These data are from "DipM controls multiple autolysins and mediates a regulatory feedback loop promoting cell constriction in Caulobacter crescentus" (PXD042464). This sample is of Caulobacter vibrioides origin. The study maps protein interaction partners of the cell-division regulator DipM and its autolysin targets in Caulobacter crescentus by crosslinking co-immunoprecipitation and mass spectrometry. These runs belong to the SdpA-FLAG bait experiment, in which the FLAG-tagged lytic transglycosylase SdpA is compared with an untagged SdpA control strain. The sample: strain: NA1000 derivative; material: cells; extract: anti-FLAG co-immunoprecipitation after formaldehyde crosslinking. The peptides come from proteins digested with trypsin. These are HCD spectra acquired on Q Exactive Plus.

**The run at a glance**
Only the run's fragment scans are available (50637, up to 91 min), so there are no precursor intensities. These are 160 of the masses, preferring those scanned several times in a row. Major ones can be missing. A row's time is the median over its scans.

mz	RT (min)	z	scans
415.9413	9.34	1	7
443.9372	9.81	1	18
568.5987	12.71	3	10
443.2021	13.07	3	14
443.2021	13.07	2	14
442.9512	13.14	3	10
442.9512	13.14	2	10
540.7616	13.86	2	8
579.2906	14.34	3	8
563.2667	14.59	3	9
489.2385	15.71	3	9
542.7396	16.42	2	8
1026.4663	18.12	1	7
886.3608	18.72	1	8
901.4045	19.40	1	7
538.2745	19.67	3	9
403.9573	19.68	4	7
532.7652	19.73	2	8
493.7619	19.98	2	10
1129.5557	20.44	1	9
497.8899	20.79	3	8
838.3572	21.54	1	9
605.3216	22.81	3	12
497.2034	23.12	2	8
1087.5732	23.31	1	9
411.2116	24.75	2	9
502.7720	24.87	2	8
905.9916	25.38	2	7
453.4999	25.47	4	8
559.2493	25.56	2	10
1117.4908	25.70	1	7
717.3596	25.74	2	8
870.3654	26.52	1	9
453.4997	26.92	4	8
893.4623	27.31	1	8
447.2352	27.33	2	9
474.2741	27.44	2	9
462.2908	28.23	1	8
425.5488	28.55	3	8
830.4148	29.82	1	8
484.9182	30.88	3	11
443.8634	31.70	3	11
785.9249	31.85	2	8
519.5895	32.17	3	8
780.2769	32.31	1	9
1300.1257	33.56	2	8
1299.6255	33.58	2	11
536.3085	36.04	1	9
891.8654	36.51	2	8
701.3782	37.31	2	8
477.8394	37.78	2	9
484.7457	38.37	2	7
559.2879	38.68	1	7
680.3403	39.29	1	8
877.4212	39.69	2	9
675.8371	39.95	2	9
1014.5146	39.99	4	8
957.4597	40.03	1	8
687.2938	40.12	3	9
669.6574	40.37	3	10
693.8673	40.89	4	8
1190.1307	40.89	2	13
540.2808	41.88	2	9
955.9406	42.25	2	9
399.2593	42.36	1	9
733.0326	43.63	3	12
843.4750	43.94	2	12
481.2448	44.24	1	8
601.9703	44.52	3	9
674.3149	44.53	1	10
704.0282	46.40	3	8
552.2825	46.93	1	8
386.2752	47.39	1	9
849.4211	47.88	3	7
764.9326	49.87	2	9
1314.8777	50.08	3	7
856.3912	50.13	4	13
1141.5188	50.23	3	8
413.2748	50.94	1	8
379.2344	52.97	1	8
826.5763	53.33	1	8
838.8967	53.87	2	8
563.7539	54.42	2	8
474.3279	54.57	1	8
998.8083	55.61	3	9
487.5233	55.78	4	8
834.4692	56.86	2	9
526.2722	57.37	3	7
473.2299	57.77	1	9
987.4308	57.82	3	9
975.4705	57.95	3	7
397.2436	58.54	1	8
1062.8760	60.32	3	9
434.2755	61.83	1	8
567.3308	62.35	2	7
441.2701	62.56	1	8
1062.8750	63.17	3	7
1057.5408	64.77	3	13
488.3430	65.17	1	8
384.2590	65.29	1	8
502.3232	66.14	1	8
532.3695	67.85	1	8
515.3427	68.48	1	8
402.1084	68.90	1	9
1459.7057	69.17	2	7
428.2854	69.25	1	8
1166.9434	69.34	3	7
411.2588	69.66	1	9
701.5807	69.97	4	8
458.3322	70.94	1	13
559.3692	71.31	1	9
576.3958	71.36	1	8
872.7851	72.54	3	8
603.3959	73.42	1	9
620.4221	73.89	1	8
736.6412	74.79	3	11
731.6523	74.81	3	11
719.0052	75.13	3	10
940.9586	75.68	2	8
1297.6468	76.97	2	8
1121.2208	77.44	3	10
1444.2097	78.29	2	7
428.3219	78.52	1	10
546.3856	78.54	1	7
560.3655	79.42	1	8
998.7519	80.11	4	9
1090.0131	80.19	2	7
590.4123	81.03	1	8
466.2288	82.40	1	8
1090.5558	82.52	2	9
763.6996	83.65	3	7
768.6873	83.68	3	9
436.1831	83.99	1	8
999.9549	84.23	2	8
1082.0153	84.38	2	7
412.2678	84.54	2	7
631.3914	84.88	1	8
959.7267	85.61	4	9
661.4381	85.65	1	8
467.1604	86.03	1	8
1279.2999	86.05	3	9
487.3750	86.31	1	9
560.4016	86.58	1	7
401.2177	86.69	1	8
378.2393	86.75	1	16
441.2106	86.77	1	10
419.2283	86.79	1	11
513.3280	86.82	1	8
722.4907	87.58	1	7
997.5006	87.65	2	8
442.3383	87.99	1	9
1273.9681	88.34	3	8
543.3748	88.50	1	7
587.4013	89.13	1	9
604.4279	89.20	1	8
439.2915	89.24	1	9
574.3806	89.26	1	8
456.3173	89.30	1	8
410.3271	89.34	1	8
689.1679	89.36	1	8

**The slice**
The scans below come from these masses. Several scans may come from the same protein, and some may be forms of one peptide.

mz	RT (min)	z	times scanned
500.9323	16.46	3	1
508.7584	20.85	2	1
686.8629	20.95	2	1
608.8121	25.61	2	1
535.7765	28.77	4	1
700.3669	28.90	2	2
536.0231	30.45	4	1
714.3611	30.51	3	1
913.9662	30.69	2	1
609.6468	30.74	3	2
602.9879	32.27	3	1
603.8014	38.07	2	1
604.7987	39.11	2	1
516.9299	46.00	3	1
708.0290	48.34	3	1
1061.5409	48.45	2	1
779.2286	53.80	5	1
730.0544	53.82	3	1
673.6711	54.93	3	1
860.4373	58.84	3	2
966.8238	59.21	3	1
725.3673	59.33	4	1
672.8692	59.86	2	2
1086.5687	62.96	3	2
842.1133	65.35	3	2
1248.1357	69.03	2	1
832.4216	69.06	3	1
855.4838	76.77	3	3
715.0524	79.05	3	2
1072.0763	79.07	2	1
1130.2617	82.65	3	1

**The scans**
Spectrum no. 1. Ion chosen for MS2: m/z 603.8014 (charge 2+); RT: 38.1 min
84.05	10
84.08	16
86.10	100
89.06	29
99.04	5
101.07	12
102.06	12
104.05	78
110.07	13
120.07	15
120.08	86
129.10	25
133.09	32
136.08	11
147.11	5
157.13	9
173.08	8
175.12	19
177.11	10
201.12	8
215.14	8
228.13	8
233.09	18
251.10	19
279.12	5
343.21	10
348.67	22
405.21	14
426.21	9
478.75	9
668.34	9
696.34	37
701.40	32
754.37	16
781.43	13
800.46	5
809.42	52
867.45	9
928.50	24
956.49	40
Peaks accounted for: 86.10 = Imm-L/I; 120.08 = Imm-F; 104.05 = Imm-M; 809.42 = b8; 956.49 = b9; 696.34 = b7; 928.50 = a9; 348.67 = b7²⁺; 233.09 = y2-H2O; 120.07 = y1; 405.21 = b8²⁺; 781.43 = a8; 101.07 = Imm-Q; 102.06 = y1-H2O; 84.05 = Imm-Q-NH3; 478.75 = b9²⁺; 426.21 = b4; 279.12 = int(FM)
Proposed sequence: GRPDQAALFMT (confidence 0.99)

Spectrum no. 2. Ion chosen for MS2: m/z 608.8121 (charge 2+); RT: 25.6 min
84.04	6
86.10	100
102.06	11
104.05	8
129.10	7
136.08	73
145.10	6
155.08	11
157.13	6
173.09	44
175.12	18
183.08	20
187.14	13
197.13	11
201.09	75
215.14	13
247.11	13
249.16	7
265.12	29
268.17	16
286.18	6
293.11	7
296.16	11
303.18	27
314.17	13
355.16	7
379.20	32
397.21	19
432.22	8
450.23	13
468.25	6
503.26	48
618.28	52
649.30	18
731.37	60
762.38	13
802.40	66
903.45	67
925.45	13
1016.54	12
Peaks accounted for: 86.10 = Imm-L/I; 201.09 = b2; 903.45 = y8; 802.40 = y7; 731.37 = y6; 618.28 = y5; 503.26 = y4; 173.09 = a2; 303.18 = y2; 183.08 = b2-H2O; 397.21 = b4-H2O; 175.12 = y1; 215.14 = int(LT); 314.17 = b3; 187.14 = int(LT-CO); 1016.54 = y9; 296.16 = b3-H2O; 102.06 = a1; 197.13 = int(LT-H2O); 432.22 = y3; 84.04 = Imm-E-H2O; 286.18 = a3; 468.25 = b5-H2O
Proposed sequence: EALTALDAEQR (confidence 0.99)

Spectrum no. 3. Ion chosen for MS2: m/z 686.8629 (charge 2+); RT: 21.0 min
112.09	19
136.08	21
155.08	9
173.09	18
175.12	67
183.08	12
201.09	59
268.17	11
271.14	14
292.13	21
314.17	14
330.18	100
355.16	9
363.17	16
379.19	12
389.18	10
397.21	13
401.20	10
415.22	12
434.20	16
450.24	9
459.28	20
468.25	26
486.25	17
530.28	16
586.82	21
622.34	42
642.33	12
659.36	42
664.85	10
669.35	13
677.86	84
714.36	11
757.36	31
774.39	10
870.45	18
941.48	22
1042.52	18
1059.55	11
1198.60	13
Against scan 2, the neutral mass is about 156.10 Da heavier. Shared peaks include that scan's b2, b3 and y1. Shifted by that mass: that scan's y2 to 459.28 (y3 here), y4 to 659.36 (y5 here), y5 to 774.39 (y6 here), y8 to 1059.55 (y9 here).
Peaks accounted for: 677.86 = precursor-H2O²⁺; 175.12 = y1; 201.09 = b2; 622.34 = y11²⁺; 659.36 = y5; 757.36 = y6-NH3; 468.25 = b5-H2O; 941.48 = y8-NH3; 586.82 = y10²⁺; 459.28 = y3; 112.09 = Imm-R-NH3; 173.09 = a2; 870.45 = y7-NH3; 486.25 = b5; 530.28 = y9²⁺; 314.17 = b3; 397.21 = b4-H2O; 1198.60 = b11; 642.33 = y5-NH3; 415.22 = b4; 183.08 = b2-H2O; 1059.55 = y9; 714.36 = b7; 401.20 = int(TALD); 774.39 = y6
Proposed sequence: EALTALDAEQRR (confidence 0.99)

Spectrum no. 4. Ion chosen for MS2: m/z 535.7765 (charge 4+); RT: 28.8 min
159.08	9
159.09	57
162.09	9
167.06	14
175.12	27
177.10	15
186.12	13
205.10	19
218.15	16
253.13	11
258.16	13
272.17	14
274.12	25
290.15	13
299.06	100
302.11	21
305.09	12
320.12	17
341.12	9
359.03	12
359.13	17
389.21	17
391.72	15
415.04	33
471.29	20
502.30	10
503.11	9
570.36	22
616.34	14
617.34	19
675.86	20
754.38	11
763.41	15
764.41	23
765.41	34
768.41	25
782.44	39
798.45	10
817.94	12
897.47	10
Peaks accounted for: 159.09 = Imm-W; 782.44 = y8; 765.41 = y8-NH3; 768.41 = y16²⁺; 570.36 = y6; 302.11 = b3-H2O; 675.86 = y14²⁺; 471.29 = y5; 205.10 = b2; 320.12 = b3; 359.13 = int(GDW); 218.15 = y2; 177.10 = a2; 391.72 = y8²⁺; 186.12 = int(GK); 817.94 = y17²⁺; 897.47 = y9
Proposed sequence: FGDWVGKGPNGKDPDVGPVAK (confidence 0.99)
Likely interfering peptide: SGC(+57.02)FNLVDR (2+, m/z 534.25): 175.12 = y1; 290.15 = y2; 305.09 = b3; 389.21 = y3; 502.30 = y4; 616.34 = y5; 763.41 = y6

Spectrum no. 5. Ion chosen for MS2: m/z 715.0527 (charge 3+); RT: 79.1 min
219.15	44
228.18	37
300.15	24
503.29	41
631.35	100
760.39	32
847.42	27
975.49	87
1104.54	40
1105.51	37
Peaks accounted for: 631.35 = y7; 975.49 = y11; 219.15 = a2; 503.29 = y5; 1104.54 = y12; 760.39 = y8; 847.42 = y9
Proposed sequence: FVLADIPGLIEGASEGAGLGTR (confidence 0.90)

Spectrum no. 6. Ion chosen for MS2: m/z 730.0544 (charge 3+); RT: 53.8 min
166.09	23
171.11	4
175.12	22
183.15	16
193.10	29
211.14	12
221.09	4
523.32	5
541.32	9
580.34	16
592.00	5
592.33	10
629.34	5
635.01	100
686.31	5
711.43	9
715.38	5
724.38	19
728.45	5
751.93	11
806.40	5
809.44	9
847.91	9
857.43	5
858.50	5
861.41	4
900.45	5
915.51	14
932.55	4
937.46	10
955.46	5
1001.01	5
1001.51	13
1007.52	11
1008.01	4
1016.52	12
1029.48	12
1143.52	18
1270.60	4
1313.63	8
Peaks accounted for: 635.01 = y16³⁺; 175.12 = y1; 724.38 = precursor-NH3³⁺; 1143.52 = b10; 580.34 = y10²⁺; 915.51 = y8-NH3; 1001.51 = y17-NH3²⁺ 13C; 1029.48 = b9; 1007.52 = b18²⁺; 751.93 = y13²⁺; 809.44 = y14²⁺; 541.32 = y4-NH3; 711.43 = y6-NH3; 1313.63 = b12; 1001.01 = y17-NH3²⁺; 686.31 = b6; 900.45 = b8; 858.50 = y7-NH3; 523.32 = y9²⁺; 728.45 = y6; 932.55 = y8; 171.11 = b2
Proposed sequence: AVDERDTLENLGFAVLNRR (confidence 0.99)

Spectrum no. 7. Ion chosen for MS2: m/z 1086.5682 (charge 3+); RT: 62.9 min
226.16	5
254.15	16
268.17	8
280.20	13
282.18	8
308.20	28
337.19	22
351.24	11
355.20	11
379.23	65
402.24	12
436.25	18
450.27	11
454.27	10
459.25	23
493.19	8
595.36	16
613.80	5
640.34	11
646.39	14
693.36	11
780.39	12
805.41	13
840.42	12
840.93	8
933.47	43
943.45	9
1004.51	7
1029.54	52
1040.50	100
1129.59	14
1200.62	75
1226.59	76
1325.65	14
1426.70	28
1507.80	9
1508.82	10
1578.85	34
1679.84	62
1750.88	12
Peaks accounted for: 1040.50 = y10; 1226.59 = y11; 1200.62 = b11; 379.23 = int(APPI); 1679.84 = y16; 1029.54 = y20²⁺; 933.47 = b8; 1578.85 = b15; 1426.70 = y13; 308.20 = int(PPI); 459.25 = y5; 436.25 = int(PIAPG); 254.15 = int(PGV); 1325.65 = y12; 1129.59 = b10; 805.41 = b7; 402.24 = y4; 840.42 = y16²⁺; 780.39 = y8; 1750.88 = y17; 693.36 = y7; 355.20 = int(PGVT); 640.34 = b12-H2O²⁺; 454.27 = int(PGVTV); 1507.80 = b14; 943.45 = y9; 282.18 = int(PIA); 493.19 = b4; 268.17 = int(PVA); 613.80 = y11²⁺
Proposed sequence: AYEELKAQPVAPPIAPGVTVWPYSSFGPTGK (confidence 0.99)

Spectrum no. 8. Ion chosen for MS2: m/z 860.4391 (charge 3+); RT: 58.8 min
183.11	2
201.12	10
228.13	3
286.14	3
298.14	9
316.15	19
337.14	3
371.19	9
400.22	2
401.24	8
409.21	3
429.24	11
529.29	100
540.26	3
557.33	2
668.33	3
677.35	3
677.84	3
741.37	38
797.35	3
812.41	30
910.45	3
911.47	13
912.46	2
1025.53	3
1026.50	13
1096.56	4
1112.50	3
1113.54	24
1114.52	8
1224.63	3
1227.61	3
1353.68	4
Peaks accounted for: 529.29 = y4; 741.37 = y6; 812.41 = y7; 1113.54 = y10; 316.15 = b3; 1026.50 = y9; 911.47 = y8; 429.24 = b4; 201.12 = b2; 298.14 = b3-H2O; 371.19 = y6²⁺; 401.24 = a4; 1353.68 = b12; 540.26 = int(PGQWA); 677.84 = b12²⁺ 13C; 1224.63 = b11; 677.35 = b12²⁺; 286.14 = int(DVA); 183.11 = b2-H2O; 557.33 = b5
Proposed sequence: VTDLKPGQWAQELSDVAPDPAWR (confidence 0.99)

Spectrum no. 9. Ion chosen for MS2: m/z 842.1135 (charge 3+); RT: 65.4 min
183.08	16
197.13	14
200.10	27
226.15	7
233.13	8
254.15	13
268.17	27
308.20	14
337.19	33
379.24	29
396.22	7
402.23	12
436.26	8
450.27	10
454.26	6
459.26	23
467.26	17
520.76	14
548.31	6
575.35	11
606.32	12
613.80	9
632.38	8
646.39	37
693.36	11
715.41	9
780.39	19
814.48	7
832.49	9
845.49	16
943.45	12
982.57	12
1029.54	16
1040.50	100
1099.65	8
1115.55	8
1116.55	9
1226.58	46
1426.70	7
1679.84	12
Compared with scan 7, the neutral mass is about 733.36 Da lighter. Recurring here: scan 7's y8, y9, y10, y11, y11²⁺, y13, y16 and y20²⁺. Shifted by that mass: scan 7's b8 to 200.10 (b2 here), b10 to 396.22 (b4 here), b11 to 467.26 (b5 here), b15 to 845.49 (b9 here).
Peaks accounted for: 1040.50 = y10; 1226.58 = y11; 379.24 = int(APPI); 200.10 = b2; 268.17 = int(PVA); 459.26 = y5; 780.39 = y8; 467.26 = b5; 845.49 = b9; 1029.54 = y20²⁺; 183.08 = b2-NH3; 197.13 = int(PV); 520.76 = y10²⁺; 308.20 = int(PPI); 254.15 = int(PGV); 943.45 = y9; 1679.84 = y16; 606.32 = y6; 402.23 = y4; 575.35 = int(PVAPPI); 693.36 = y7; 613.80 = y11²⁺; 436.26 = int(PIAPG); 1426.70 = y13; 396.22 = b4; 454.26 = int(PGVTV)
Proposed sequence: AQPVAPPIAPGVTVWPYSSFGPTGK (confidence 0.99)

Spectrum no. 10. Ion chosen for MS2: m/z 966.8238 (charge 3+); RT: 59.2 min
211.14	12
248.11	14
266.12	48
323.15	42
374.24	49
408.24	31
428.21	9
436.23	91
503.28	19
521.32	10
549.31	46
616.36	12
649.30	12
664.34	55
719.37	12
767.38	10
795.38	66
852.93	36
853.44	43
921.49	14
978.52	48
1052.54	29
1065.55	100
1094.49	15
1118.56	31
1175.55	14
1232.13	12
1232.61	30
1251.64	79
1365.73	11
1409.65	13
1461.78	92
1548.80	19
Peaks accounted for: 1065.55 = y11; 1461.78 = y14; 436.23 = b5; 1251.64 = y12; 795.38 = b8; 664.34 = b7; 374.24 = y4; 266.12 = b3; 978.52 = y10; 549.31 = b6; 323.15 = b4; 408.24 = a5; 1052.54 = y20²⁺; 503.28 = y5; 1548.80 = y15; 1094.49 = b11; 248.11 = b3-H2O; 616.36 = y6; 211.14 = int(PL); 767.38 = a8; 521.32 = a6; 428.21 = int(PSDK)
Proposed sequence: AGHGLLDMPSDKQSPLWSGSAFIEGGLK (confidence 0.99)

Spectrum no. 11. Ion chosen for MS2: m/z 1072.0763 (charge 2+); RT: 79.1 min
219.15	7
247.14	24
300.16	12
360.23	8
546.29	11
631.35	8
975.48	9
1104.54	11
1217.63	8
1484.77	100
The same neutral mass as scan 5, in a different charge state and at about the same time. Recurring here: that scan's y7, y11 and y12.
Peaks accounted for: 1484.77 = y16; 247.14 = b2; 300.16 = int(LAD); 1104.54 = y12; 546.29 = b5; 975.48 = y11; 360.23 = b3; 631.35 = y7; 1217.63 = y13; 219.15 = a2
Proposed sequence: FVLADIPGLIEGASEGAGLGTR (confidence 0.90)

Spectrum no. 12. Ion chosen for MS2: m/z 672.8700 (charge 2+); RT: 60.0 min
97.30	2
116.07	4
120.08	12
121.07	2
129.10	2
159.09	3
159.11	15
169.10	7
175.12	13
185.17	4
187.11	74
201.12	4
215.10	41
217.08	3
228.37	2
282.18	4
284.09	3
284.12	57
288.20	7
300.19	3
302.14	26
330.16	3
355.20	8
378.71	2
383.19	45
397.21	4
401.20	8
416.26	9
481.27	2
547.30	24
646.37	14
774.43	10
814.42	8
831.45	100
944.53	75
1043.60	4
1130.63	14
Peaks accounted for: 831.45 = y7; 944.53 = y8; 187.11 = a2; 284.12 = b3-H2O; 383.19 = b4-H2O; 215.10 = b2; 302.14 = b3; 547.30 = y4; 1130.63 = y10; 646.37 = y5; 175.12 = y1; 774.43 = y6; 416.26 = y3; 814.42 = y7-NH3; 401.20 = b4; 288.20 = y2; 1043.60 = y9; 282.18 = int(SVL-H2O); 300.19 = int(SVL)
Proposed sequence: DVSVLGQVMQLR (confidence 0.99)

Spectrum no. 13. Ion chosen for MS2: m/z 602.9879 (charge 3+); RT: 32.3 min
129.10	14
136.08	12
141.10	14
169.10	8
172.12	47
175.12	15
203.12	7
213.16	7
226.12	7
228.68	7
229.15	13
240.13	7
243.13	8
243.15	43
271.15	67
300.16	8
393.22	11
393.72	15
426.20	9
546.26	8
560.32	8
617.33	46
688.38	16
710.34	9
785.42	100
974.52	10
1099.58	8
Peaks accounted for: 785.42 = y8; 617.33 = y6; 688.38 = y7; 175.12 = y1; 393.22 = y8²⁺; 710.34 = b9; 560.32 = y5; 300.16 = int(EAV); 240.13 = int(PAA); 226.12 = int(GPA)
Proposed sequence: GGGPAAEAVLAQPAGTVQGR (confidence 0.90)

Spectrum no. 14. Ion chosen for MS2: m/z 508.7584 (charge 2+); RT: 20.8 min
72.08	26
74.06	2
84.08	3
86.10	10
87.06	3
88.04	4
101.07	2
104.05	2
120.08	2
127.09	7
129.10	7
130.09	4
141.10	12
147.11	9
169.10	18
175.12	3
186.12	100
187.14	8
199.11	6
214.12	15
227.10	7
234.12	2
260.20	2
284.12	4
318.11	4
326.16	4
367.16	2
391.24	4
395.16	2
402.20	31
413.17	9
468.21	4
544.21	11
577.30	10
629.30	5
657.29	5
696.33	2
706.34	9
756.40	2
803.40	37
Peaks accounted for: 186.12 = a2; 803.40 = y7; 402.20 = y7²⁺; 72.08 = Imm-V; 214.12 = b2; 544.21 = int(PEGEM); 577.30 = y5; 86.10 = Imm-L/I; 413.17 = int(PEGE); 147.11 = y1; 706.34 = y6; 227.10 = int(PE); 129.10 = y1-H2O; 199.11 = int(PE-CO); 657.29 = int(PEGEMI); 130.09 = y1-NH3; 284.12 = int(PEG); 391.24 = y3; 318.11 = int(GEM); 84.08 = Imm-K-NH3; 87.06 = a1; 260.20 = y2; 104.05 = Imm-M
Proposed sequence: NVPEGEMIK (confidence 0.99)

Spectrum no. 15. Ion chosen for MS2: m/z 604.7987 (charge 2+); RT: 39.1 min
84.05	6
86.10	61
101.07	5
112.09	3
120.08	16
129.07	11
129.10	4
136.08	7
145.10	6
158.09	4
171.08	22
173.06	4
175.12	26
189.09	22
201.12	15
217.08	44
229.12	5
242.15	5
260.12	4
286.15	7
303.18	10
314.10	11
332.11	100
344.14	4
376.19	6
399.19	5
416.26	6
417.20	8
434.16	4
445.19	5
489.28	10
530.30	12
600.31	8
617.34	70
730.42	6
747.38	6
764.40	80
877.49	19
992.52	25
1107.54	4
Peaks accounted for: 332.11 = b3; 764.40 = y6; 617.34 = y5; 86.10 = Imm-L/I; 217.08 = b2; 175.12 = y1; 992.52 = y8; 189.09 = a2; 877.49 = y7; 120.08 = Imm-F; 201.12 = int(DL-CO); 530.30 = y4; 314.10 = b3-H2O; 303.18 = y2; 417.20 = a4; 600.31 = y5-NH3; 286.15 = y2-NH3; 747.38 = y6-NH3; 416.26 = y3; 84.05 = Imm-Q-NH3; 101.07 = Imm-Q; 445.19 = b4; 242.15 = int(LQ); 229.12 = int(DL); 1107.54 = y9; 158.09 = y1-NH3; 344.14 = int(DDL); 112.09 = Imm-R-NH3
Proposed sequence: TDDLFSNLQR (confidence 0.99)

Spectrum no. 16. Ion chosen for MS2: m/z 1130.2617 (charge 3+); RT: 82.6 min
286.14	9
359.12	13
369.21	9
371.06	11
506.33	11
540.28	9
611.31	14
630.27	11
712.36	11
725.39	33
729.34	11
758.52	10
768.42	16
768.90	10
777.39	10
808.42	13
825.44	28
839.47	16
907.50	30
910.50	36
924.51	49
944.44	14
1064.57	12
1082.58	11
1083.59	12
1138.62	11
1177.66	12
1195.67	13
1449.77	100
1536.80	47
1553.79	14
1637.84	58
Peaks accounted for: 1449.77 = y13; 1637.84 = y15; 924.51 = b9; 1536.80 = y14; 910.50 = y8; 725.39 = y13²⁺; 907.50 = b9-NH3; 825.44 = b8; 768.42 = y6; 839.47 = y7; 1553.79 = b16; 611.31 = int(PSLANQ); 808.42 = b8-NH3; 359.12 = int(GDGE); 1195.67 = b12; 1083.59 = b11 13C; 1177.66 = b12-H2O; 1064.57 = b11-H2O; 1082.58 = b11; 712.36 = b7; 506.33 = y4; 768.90 = y14²⁺; 540.28 = int(PSQNL); 286.14 = b3; 369.21 = int(PSLA)
Proposed sequence: TPSLANQLVGTLGDGEVVTSPSQNLAAFDLFVK (confidence 0.90)

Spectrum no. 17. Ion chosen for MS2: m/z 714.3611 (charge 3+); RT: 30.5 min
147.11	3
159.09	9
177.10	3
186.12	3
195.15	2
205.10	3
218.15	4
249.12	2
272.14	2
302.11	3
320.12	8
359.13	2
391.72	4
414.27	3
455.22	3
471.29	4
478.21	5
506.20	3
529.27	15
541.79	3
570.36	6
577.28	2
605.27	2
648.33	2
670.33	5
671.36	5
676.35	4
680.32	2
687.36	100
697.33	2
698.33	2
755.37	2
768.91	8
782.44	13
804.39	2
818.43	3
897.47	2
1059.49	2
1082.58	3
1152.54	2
Relative to scan 4, the neutral mass is about 0.98 Da heavier. Recurring here: that scan's b2, b3, y2, y5, y6, y8, y8²⁺ and y9. Shifted by that mass, divided by the ion's charge: scan 4's y14²⁺ to 676.35, y16²⁺ to 768.91, y17²⁺ to 818.43.
Peaks accounted for: 782.44 = y8; 159.09 = Imm-W; 320.12 = b3; 768.91 = y16²⁺; 570.36 = y6; 478.21 = a4; 471.29 = y5; 676.35 = y14²⁺; 218.15 = y2; 391.72 = y8²⁺; 205.10 = b2; 177.10 = a2; 818.43 = y17²⁺; 1082.58 = y11; 506.20 = b4; 302.11 = b3-H2O; 414.27 = y4; 541.79 = y11²⁺; 147.11 = y1; 897.47 = y9; 577.28 = a5; 680.32 = b13²⁺; 605.27 = b5; 1059.49 = b10; 359.13 = int(GDW)
Proposed sequence: FGDWVGKGPN(+0.98)GKDPDVGPVAK (confidence 0.95)

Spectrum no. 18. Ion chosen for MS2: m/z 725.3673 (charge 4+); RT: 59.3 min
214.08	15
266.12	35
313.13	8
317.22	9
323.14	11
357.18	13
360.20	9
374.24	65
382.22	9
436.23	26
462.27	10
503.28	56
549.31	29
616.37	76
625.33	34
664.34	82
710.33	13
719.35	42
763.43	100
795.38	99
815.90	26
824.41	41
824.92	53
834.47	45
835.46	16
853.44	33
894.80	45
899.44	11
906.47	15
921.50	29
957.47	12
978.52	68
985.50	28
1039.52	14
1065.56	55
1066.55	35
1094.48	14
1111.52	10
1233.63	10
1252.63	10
The same neutral mass as scan 10, in a different charge state and at about the same time. The peaks in common include scan 10's b7, b8, b11, y4, y5, y6, y10 and y11.
Peaks accounted for: 763.43 = y7; 795.38 = b8; 664.34 = b7; 616.37 = y6; 978.52 = y10; 374.24 = y4; 503.28 = y5; 1065.56 = y11; 824.92 = b16²⁺ 13C; 834.47 = y8; 719.35 = b14²⁺; 824.41 = b16²⁺; 266.12 = b3; 921.50 = y9; 549.31 = b6; 436.23 = b5; 815.90 = b16-NH3²⁺; 1094.48 = b11; 710.33 = b14-H2O²⁺; 357.18 = int(IEGG); 323.14 = b4; 1233.63 = y12-H2O; 317.22 = y3; 382.22 = y7²⁺
Proposed sequence: AGHGLLDMPSDKQSPLWSGSAFIEGGLK (confidence 0.99)

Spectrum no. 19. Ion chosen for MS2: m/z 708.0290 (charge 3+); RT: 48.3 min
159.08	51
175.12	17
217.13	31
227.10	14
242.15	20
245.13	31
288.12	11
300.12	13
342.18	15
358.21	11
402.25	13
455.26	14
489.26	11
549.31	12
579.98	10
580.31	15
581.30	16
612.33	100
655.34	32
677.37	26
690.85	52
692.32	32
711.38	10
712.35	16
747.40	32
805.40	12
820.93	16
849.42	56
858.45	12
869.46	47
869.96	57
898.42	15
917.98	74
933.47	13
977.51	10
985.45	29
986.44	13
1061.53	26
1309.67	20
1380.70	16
Peaks accounted for: 612.33 = y18³⁺; 917.98 = y18²⁺; 869.96 = y17²⁺ 13C; 849.42 = y8; 690.85 = y14²⁺; 159.08 = b2; 869.46 = y17²⁺; 747.40 = y15²⁺; 655.34 = y13²⁺; 217.13 = int(PF-CO); 245.13 = int(PF); 677.37 = y6; 1309.67 = y13; 242.15 = int(IAG); 175.12 = y1; 1380.70 = y14; 820.93 = y16²⁺; 342.18 = int(PPF); 227.10 = int(EP); 455.26 = int(PPFI); 402.25 = y4; 549.31 = y5; 489.26 = y9²⁺; 358.21 = int(PFI); 288.12 = b3; 977.51 = y9
Proposed sequence: SAEPPFIAGGAFKGDQFGAVR (confidence 0.99)

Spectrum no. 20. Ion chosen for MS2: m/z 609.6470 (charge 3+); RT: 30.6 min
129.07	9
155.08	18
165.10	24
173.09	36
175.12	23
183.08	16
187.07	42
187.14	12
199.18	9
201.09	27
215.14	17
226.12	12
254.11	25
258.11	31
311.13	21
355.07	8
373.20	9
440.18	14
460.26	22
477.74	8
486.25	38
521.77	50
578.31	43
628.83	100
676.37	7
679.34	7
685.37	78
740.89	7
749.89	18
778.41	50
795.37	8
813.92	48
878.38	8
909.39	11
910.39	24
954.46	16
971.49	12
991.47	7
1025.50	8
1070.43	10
Peaks accounted for: 628.83 = y11²⁺; 685.37 = y12²⁺; 521.77 = y9²⁺; 778.41 = y14²⁺; 813.92 = y15²⁺; 578.31 = y10²⁺; 187.07 = int(GE); 486.25 = y8²⁺; 173.09 = a2; 258.11 = int(AGE); 201.09 = b2; 254.11 = b3-H2O; 175.12 = y1; 460.26 = y3; 311.13 = b4-H2O; 749.89 = y13²⁺; 215.14 = int(LT); 954.46 = y8-NH3; 183.08 = b2-H2O; 440.18 = b5-H2O; 971.49 = y8; 187.14 = int(LT-CO); 129.07 = int(AG); 373.20 = y6²⁺; 477.74 = y8-NH3²⁺; 1025.50 = y9-NH3; 676.37 = y12-H2O²⁺; 740.89 = y13-H2O²⁺
Proposed sequence: EAAGELTIAPEAVDRER (confidence 0.99)

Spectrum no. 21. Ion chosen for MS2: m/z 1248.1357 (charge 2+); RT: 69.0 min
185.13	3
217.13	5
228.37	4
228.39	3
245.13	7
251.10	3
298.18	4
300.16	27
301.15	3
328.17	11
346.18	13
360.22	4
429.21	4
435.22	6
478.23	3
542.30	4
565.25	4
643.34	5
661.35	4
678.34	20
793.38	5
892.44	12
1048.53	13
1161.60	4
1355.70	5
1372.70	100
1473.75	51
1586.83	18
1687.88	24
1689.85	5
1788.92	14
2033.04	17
Peaks accounted for: 1372.70 = y13; 1473.75 = y14; 300.16 = b3; 1687.88 = y16; 678.34 = y6; 1586.83 = y15; 2033.04 = y19; 1788.92 = y17; 1048.53 = y10; 346.18 = int(PFT); 892.44 = y8; 328.17 = int(PFT-H2O); 245.13 = int(PF); 1355.70 = y13-NH3; 793.38 = y7; 217.13 = int(PF-CO); 565.25 = y5; 1161.60 = y11; 478.23 = y4; 185.13 = b2
Proposed sequence: IADYPFTTLTPNLGVVDLSSSER (confidence 0.99)

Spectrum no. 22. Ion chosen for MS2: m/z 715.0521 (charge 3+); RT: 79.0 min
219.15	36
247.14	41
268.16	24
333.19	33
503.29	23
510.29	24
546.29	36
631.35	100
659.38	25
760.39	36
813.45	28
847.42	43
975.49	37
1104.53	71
The same precursor as scan 5 and at about the same time. Shared peaks include scan 5's y5, y7, y8, y9, y11 and y12.
Peaks accounted for: 631.35 = y7; 1104.53 = y12; 847.42 = y9; 247.14 = b2; 975.49 = y11; 546.29 = b5; 219.15 = a2; 760.39 = y8; 333.19 = y3; 813.45 = b8; 659.38 = b6; 268.16 = int(IPG); 503.29 = y5
Proposed sequence: FVLADIPGLIEGASEGAGLGTR (confidence 0.99)

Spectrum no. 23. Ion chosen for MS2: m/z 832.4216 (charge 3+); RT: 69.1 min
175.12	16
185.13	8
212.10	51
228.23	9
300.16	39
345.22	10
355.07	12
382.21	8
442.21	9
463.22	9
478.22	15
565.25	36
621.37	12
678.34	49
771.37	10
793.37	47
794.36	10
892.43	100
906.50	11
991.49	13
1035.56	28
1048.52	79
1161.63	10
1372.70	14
The same neutral mass as scan 21, at another charge and at about the same time. The peaks in common include scan 21's b3, y4, y5, y6, y7, y8, y10 and y13.
Peaks accounted for: 892.43 = y8; 1048.52 = y10; 212.10 = int(PN); 678.34 = y6; 793.37 = y7; 300.16 = b3; 565.25 = y5; 175.12 = y1; 478.22 = y4; 1372.70 = y13; 991.49 = y9; 463.22 = b4; 185.13 = b2; 382.21 = int(PNLG)
Proposed sequence: IADYPFTTLTPNLGVVDLSSSER (confidence 0.90)

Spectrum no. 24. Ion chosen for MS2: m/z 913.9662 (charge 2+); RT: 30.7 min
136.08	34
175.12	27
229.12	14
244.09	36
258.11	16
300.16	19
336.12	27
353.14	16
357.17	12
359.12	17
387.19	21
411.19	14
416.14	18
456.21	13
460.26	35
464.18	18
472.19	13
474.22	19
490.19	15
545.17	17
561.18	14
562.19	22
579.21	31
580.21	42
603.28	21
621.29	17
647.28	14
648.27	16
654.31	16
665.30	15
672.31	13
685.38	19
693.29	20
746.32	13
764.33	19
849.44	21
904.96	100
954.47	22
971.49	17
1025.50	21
The same neutral mass as scan 20, at another charge and at about the same time. Recurring here: scan 20's y1, y3, y8 and y12²⁺.
Peaks accounted for: 904.96 = precursor-H2O²⁺; 460.26 = y3; 175.12 = y1; 954.47 = y8-NH3; 1025.50 = y9-NH3; 849.44 = y16²⁺; 300.16 = int(GEL); 685.38 = y12²⁺; 971.49 = y8; 654.31 = b7-H2O; 258.11 = int(AGE); 672.31 = b7
Proposed sequence: EAAGELTIAPEAVDRER (confidence 0.90)

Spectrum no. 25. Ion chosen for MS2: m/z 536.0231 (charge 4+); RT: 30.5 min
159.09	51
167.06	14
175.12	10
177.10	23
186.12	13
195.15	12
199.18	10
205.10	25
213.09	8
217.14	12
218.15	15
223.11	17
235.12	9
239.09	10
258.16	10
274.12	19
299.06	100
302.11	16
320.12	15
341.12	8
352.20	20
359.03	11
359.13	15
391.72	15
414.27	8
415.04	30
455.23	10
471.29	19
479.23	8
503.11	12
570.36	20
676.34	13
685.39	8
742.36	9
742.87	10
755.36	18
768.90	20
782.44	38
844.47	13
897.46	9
The same neutral mass as scan 17, at another charge and at about the same time. Shared peaks include scan 17's y4, y5, y6, y8, y8²⁺, y9, y14²⁺ and y16²⁺.
Peaks accounted for: 159.09 = Imm-W; 782.44 = y8; 205.10 = b2; 177.10 = a2; 570.36 = y6; 768.90 = y16²⁺; 471.29 = y5; 302.11 = b3-H2O; 320.12 = b3; 391.72 = y8²⁺; 359.13 = int(GDW); 218.15 = y2; 186.12 = int(GK); 676.34 = y14²⁺; 897.46 = y9; 213.09 = int(PN(+0.98)); 414.27 = y4; 685.39 = y7
Proposed sequence: FGDWVGKGPN(+0.98)GKDPDVGPVAK (confidence 0.90)

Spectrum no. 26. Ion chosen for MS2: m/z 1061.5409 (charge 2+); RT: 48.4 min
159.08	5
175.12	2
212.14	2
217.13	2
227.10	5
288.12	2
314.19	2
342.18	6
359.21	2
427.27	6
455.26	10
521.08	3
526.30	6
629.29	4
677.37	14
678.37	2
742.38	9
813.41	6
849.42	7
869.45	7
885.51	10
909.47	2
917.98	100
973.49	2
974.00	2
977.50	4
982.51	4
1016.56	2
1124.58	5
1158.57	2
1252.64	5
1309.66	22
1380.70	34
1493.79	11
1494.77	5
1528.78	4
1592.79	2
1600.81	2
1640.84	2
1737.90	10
The same neutral mass as scan 19, at another charge and at about the same time. Recurring here: scan 19's b3, y1, y6, y8, y13, y14, y17²⁺ and y18²⁺.
Peaks accounted for: 917.98 = y18²⁺; 1380.70 = y14; 1309.66 = y13; 677.37 = y6; 1493.79 = y15; 1737.90 = y17; 455.26 = int(PPFI); 742.38 = b7; 849.42 = y8; 869.45 = y17²⁺; 526.30 = int(PPFIA); 813.41 = b8; 342.18 = int(PPF); 1252.64 = y12; 159.08 = b2; 1124.58 = y10; 227.10 = int(EP); 982.51 = y19²⁺; 629.29 = b6; 288.12 = b3; 175.12 = y1; 909.47 = y18-NH3²⁺; 1640.84 = y16
Proposed sequence: SAEPPFIAGGAFKGDQFGAVR (confidence 0.99)

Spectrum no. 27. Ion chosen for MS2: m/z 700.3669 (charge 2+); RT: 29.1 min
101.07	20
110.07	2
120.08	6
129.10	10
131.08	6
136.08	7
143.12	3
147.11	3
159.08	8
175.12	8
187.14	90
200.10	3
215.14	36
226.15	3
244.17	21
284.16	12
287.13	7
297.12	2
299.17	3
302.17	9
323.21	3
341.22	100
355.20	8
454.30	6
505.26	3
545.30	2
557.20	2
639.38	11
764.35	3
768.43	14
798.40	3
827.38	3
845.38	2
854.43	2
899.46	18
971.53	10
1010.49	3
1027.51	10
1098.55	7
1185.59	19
Peaks accounted for: 341.22 = y3; 187.14 = a2; 215.14 = b2; 244.17 = y2; 101.07 = Imm-Q; 1185.59 = y11; 899.46 = y8; 768.43 = y7; 284.16 = b3-H2O; 639.38 = y6; 129.10 = y1-H2O; 302.17 = b3; 355.20 = b4-H2O; 159.08 = int(SA); 287.13 = int(SAQ); 131.08 = int(SA-CO); 454.30 = y4; 147.11 = y1; 200.10 = int(AQ); 226.15 = y2-H2O; 323.21 = y3-H2O; 505.26 = y9-H2O²⁺; 1010.49 = y9-NH3; 299.17 = int(GQL)
Proposed sequence: TLSAQMEGQLPPK (confidence 0.99)

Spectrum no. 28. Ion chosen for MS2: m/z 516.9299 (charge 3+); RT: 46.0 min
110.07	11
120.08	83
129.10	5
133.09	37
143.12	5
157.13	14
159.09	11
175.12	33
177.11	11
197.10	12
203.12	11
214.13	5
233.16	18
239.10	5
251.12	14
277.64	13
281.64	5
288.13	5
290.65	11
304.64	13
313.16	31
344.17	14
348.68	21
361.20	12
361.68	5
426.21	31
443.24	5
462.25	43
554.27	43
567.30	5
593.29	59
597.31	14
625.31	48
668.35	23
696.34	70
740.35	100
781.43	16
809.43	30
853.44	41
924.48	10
Relative to scan 1, the neutral mass is about 342.18 Da heavier. Recurring here: scan 1's b4, b7, b7²⁺ and b8. Moved by the same mass: scan 1's y1 to 462.25 (y3 here).
Peaks accounted for: 740.35 = y5; 120.08 = Imm-F; 696.34 = b7; 593.29 = y4; 625.31 = b6; 462.25 = y3; 554.27 = b5; 853.44 = y6; 175.12 = y1; 426.21 = b4; 313.16 = b6²⁺; 809.43 = b8; 668.35 = a7; 348.68 = b7²⁺; 781.43 = a8; 344.17 = y2-NH3; 597.31 = a6; 304.64 = b6-NH3²⁺; 277.64 = b5²⁺; 197.10 = b2-NH3; 361.20 = y2; 159.09 = Imm-W; 924.48 = y7; 288.13 = int(TW); 361.68 = y5-H2O²⁺; 214.13 = b2
Proposed sequence: GRPDQAALFMTWR (confidence 0.99)

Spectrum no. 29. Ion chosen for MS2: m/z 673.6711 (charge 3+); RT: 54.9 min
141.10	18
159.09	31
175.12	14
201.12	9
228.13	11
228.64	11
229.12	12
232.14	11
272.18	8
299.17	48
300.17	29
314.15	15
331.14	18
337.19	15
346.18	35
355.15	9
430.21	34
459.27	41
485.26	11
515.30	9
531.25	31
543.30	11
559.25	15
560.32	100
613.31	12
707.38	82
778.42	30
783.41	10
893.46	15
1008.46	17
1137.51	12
Peaks accounted for: 560.32 = y5; 707.38 = y6; 299.17 = int(QLG); 459.27 = y4; 346.18 = y3; 159.09 = Imm-W; 778.42 = y7; 300.17 = b2; 1008.46 = y9; 314.15 = int(NAQ); 893.46 = y8; 175.12 = y1; 229.12 = int(VE); 1137.51 = y10; 613.31 = b5; 228.13 = int(LN); 232.14 = y2; 485.26 = b4; 783.41 = b7; 201.12 = int(VE-CO); 272.18 = a2
Proposed sequence: IWNAQLGVEDDAFTLNGR (confidence 0.99)

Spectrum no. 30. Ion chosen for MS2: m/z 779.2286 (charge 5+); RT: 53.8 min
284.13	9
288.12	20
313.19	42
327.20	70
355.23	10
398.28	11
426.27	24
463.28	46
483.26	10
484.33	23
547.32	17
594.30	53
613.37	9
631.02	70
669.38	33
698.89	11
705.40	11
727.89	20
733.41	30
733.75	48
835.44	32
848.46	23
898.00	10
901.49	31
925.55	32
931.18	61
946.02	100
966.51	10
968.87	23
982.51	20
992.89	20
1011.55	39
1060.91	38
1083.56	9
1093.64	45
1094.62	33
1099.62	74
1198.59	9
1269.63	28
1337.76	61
Peaks accounted for: 946.02 = y18²⁺; 1099.62 = y21²⁺; 631.02 = y18³⁺; 327.20 = b4; 931.18 = y27³⁺; 1337.76 = y12; 594.30 = int(PARPGD); 733.75 = y21³⁺ 13C; 463.28 = y8²⁺; 1093.64 = y10; 313.19 = int(PSK); 1011.55 = y30³⁺; 669.38 = y12²⁺; 925.55 = y8; 733.41 = y21³⁺; 426.27 = b5; 484.33 = y4; 968.87 = y28³⁺; 288.12 = int(ADT); 547.32 = y10²⁺; 355.23 = int(IAAV); 483.26 = int(PGAEK); 613.37 = y5
Proposed sequence: AIAAVADTFGALPARPGDPPLPGAEKAPFPAPSKEPVIR (confidence 0.90)

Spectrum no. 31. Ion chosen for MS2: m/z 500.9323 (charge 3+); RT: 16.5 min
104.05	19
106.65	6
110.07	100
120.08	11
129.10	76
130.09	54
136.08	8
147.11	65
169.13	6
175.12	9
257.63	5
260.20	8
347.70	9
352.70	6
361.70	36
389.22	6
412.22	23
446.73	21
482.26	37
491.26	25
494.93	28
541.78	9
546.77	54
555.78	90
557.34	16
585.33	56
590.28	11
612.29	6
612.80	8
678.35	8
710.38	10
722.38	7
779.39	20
Peaks accounted for: 110.07 = Imm-H; 555.78 = b10²⁺; 129.10 = y1-H2O; 147.11 = y1; 585.33 = b5; 546.77 = b10-H2O²⁺; 130.09 = y1-NH3; 482.26 = b9-H2O²⁺; 361.70 = b6²⁺; 494.93 = precursor-H2O³⁺; 491.26 = b9²⁺; 412.22 = b7²⁺; 446.73 = b8-H2O²⁺; 779.39 = y7; 104.05 = Imm-M; 557.34 = a5; 120.08 = b2-NH3²⁺; 612.80 = b11-H2O²⁺ 13C; 678.35 = y6; 260.20 = y2; 612.29 = b11-H2O²⁺; 352.70 = b6-H2O²⁺
Proposed sequence: RVLSEHTSAEMLK (confidence 0.99)

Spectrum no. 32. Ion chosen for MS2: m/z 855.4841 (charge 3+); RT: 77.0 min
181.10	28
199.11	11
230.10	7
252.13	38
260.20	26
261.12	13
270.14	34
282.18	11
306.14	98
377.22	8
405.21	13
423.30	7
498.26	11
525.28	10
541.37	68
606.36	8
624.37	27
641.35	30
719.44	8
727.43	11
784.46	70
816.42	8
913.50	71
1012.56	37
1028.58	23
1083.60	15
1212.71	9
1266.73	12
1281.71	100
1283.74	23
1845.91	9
Peaks accounted for: 1281.71 = y13; 306.14 = b3; 913.50 = y9; 784.46 = y8; 541.37 = y5; 252.13 = int(APT-H2O); 1012.56 = y10; 270.14 = int(APT); 641.35 = y13²⁺; 181.10 = int(PT-H2O); 260.20 = y2; 1283.74 = b14; 1028.58 = b11; 1083.60 = y11; 405.21 = b4; 727.43 = y7; 199.11 = int(PT); 498.26 = int(PTAVE); 282.18 = int(PAI); 1212.71 = b13; 816.42 = b9; 377.22 = a4; 423.30 = int(PLLV)
Proposed sequence: SAFVGSGPLLVLAAPTAVEGGEPAILK (confidence 0.99)

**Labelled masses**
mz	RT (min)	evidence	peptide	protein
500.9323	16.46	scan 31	RVLSEHTSAEMLK	ftsI
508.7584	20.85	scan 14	NVPEGEMIK	Peptidase, M16 family (A0A0H3CCX1)
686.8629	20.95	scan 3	EALTALDAEQRR	Peptidase, M16 family (A0A0H3CCX1)
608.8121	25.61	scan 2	EALTALDAEQR	Peptidase, M16 family (A0A0H3CCX1)
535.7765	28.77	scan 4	FGDWVGKGPNGKDPDVGPVAK	Peptidase, M16 family (A0A0H3CCX1)
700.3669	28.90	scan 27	TLSAQMEGQLPPK	Peptidase, M16 family (A0A0H3CCX1)
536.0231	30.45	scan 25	FGDWVGKGPN(+0.98)GKDPDVGPVAK	Peptidase, M16 family (A0A0H3CCX1)
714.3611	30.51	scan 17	FGDWVGKGPN(+0.98)GKDPDVGPVAK	Peptidase, M16 family (A0A0H3CCX1)
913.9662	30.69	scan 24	EAAGELTIAPEAVDRER	Peptidase, M16 family (A0A0H3CCX1)
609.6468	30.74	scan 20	EAAGELTIAPEAVDRER	Peptidase, M16 family (A0A0H3CCX1)
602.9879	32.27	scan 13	GGGPAAEAVLAQPAGTVQGR	ppc
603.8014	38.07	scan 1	GRPDQAALFMT	Peptidase, M16 family (A0A0H3CCX1)
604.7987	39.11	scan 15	TDDLFSNLQR	Peptidase, M16 family (A0A0H3CCX1)
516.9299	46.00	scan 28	GRPDQAALFMTWR	Peptidase, M16 family (A0A0H3CCX1)
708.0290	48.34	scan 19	SAEPPFIAGGAFKGDQFGAVR	Peptidase, M16 family (A0A0H3CCX1)
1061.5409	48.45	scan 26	SAEPPFIAGGAFKGDQFGAVR	Peptidase, M16 family (A0A0H3CCX1)
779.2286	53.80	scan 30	AIAAVADTFGALPARPGDPPLPGAEKAPFPAPSKEPVIR	Peptidase, M16 family (A0A0H3CCX1)
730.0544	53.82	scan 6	AVDERDTLENLGFAVLNRR	Peptidase, M16 family (A0A0H3CCX1)
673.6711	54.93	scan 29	IWNAQLGVEDDAFTLNGR	Peptidase, M16 family (A0A0H3CCX1)
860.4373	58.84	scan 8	VTDLKPGQWAQELSDVAPDPAWR	Peptidase, M16 family (A0A0H3CCX1)
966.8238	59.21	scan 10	AGHGLLDMPSDKQSPLWSGSAFIEGGLK	Peptidase, M16 family (A0A0H3CCX1)
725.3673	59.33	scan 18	AGHGLLDMPSDKQSPLWSGSAFIEGGLK	Peptidase, M16 family (A0A0H3CCX1)
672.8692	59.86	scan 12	DVSVLGQVMQLR	Peptidase, M16 family (A0A0H3CCX1)
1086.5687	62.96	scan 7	AYEELKAQPVAPPIAPGVTVWPYSSFGPTGK	Peptidase, M16 family (A0A0H3CCX1)
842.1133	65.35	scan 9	AQPVAPPIAPGVTVWPYSSFGPTGK	Peptidase, M16 family (A0A0H3CCX1)
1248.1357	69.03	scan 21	IADYPFTTLTPNLGVVDLSSSER	cgtA
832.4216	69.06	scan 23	IADYPFTTLTPNLGVVDLSSSER	cgtA
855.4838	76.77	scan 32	SAFVGSGPLLVLAAPTAVEGGEPAILK	Peptidase, M16 family (A0A0H3CCX1)
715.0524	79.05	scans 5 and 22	FVLADIPGLIEGASEGAGLGTR	cgtA
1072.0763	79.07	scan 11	FVLADIPGLIEGASEGAGLGTR	cgtA
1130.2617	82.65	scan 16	TPSLANQLVGTLGDGEVVTSPSQNLAAFDLFVK	Peptidase, M16 family (A0A0H3CCX1)

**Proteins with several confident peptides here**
- Scans 1, 2, 3, 4, 6, 7, 8, 9, 10, 12, 14, 15, 16, 17, 18, 19, 20, 24, 25, 26, 27, 28, 29, 30 and 32: 20 peptides of Peptidase, M16 family (CCNA_02721, A0A0H3CCX1). These scans cover residues 54-76, 132-140, 185-201, 222-234, 286-306, 339-357, 364-384, 399-410, 444-476, 489-546, 587-614, 629-646, 752-790, 794-816 and 819-830 of its 976 residues.
- Scans 5, 11, 21, 22 and 23: 2 peptides of GTPase Obg/CgtA (cgtA, B8GYI7). These scans cover residues 186-230 of its 354 residues.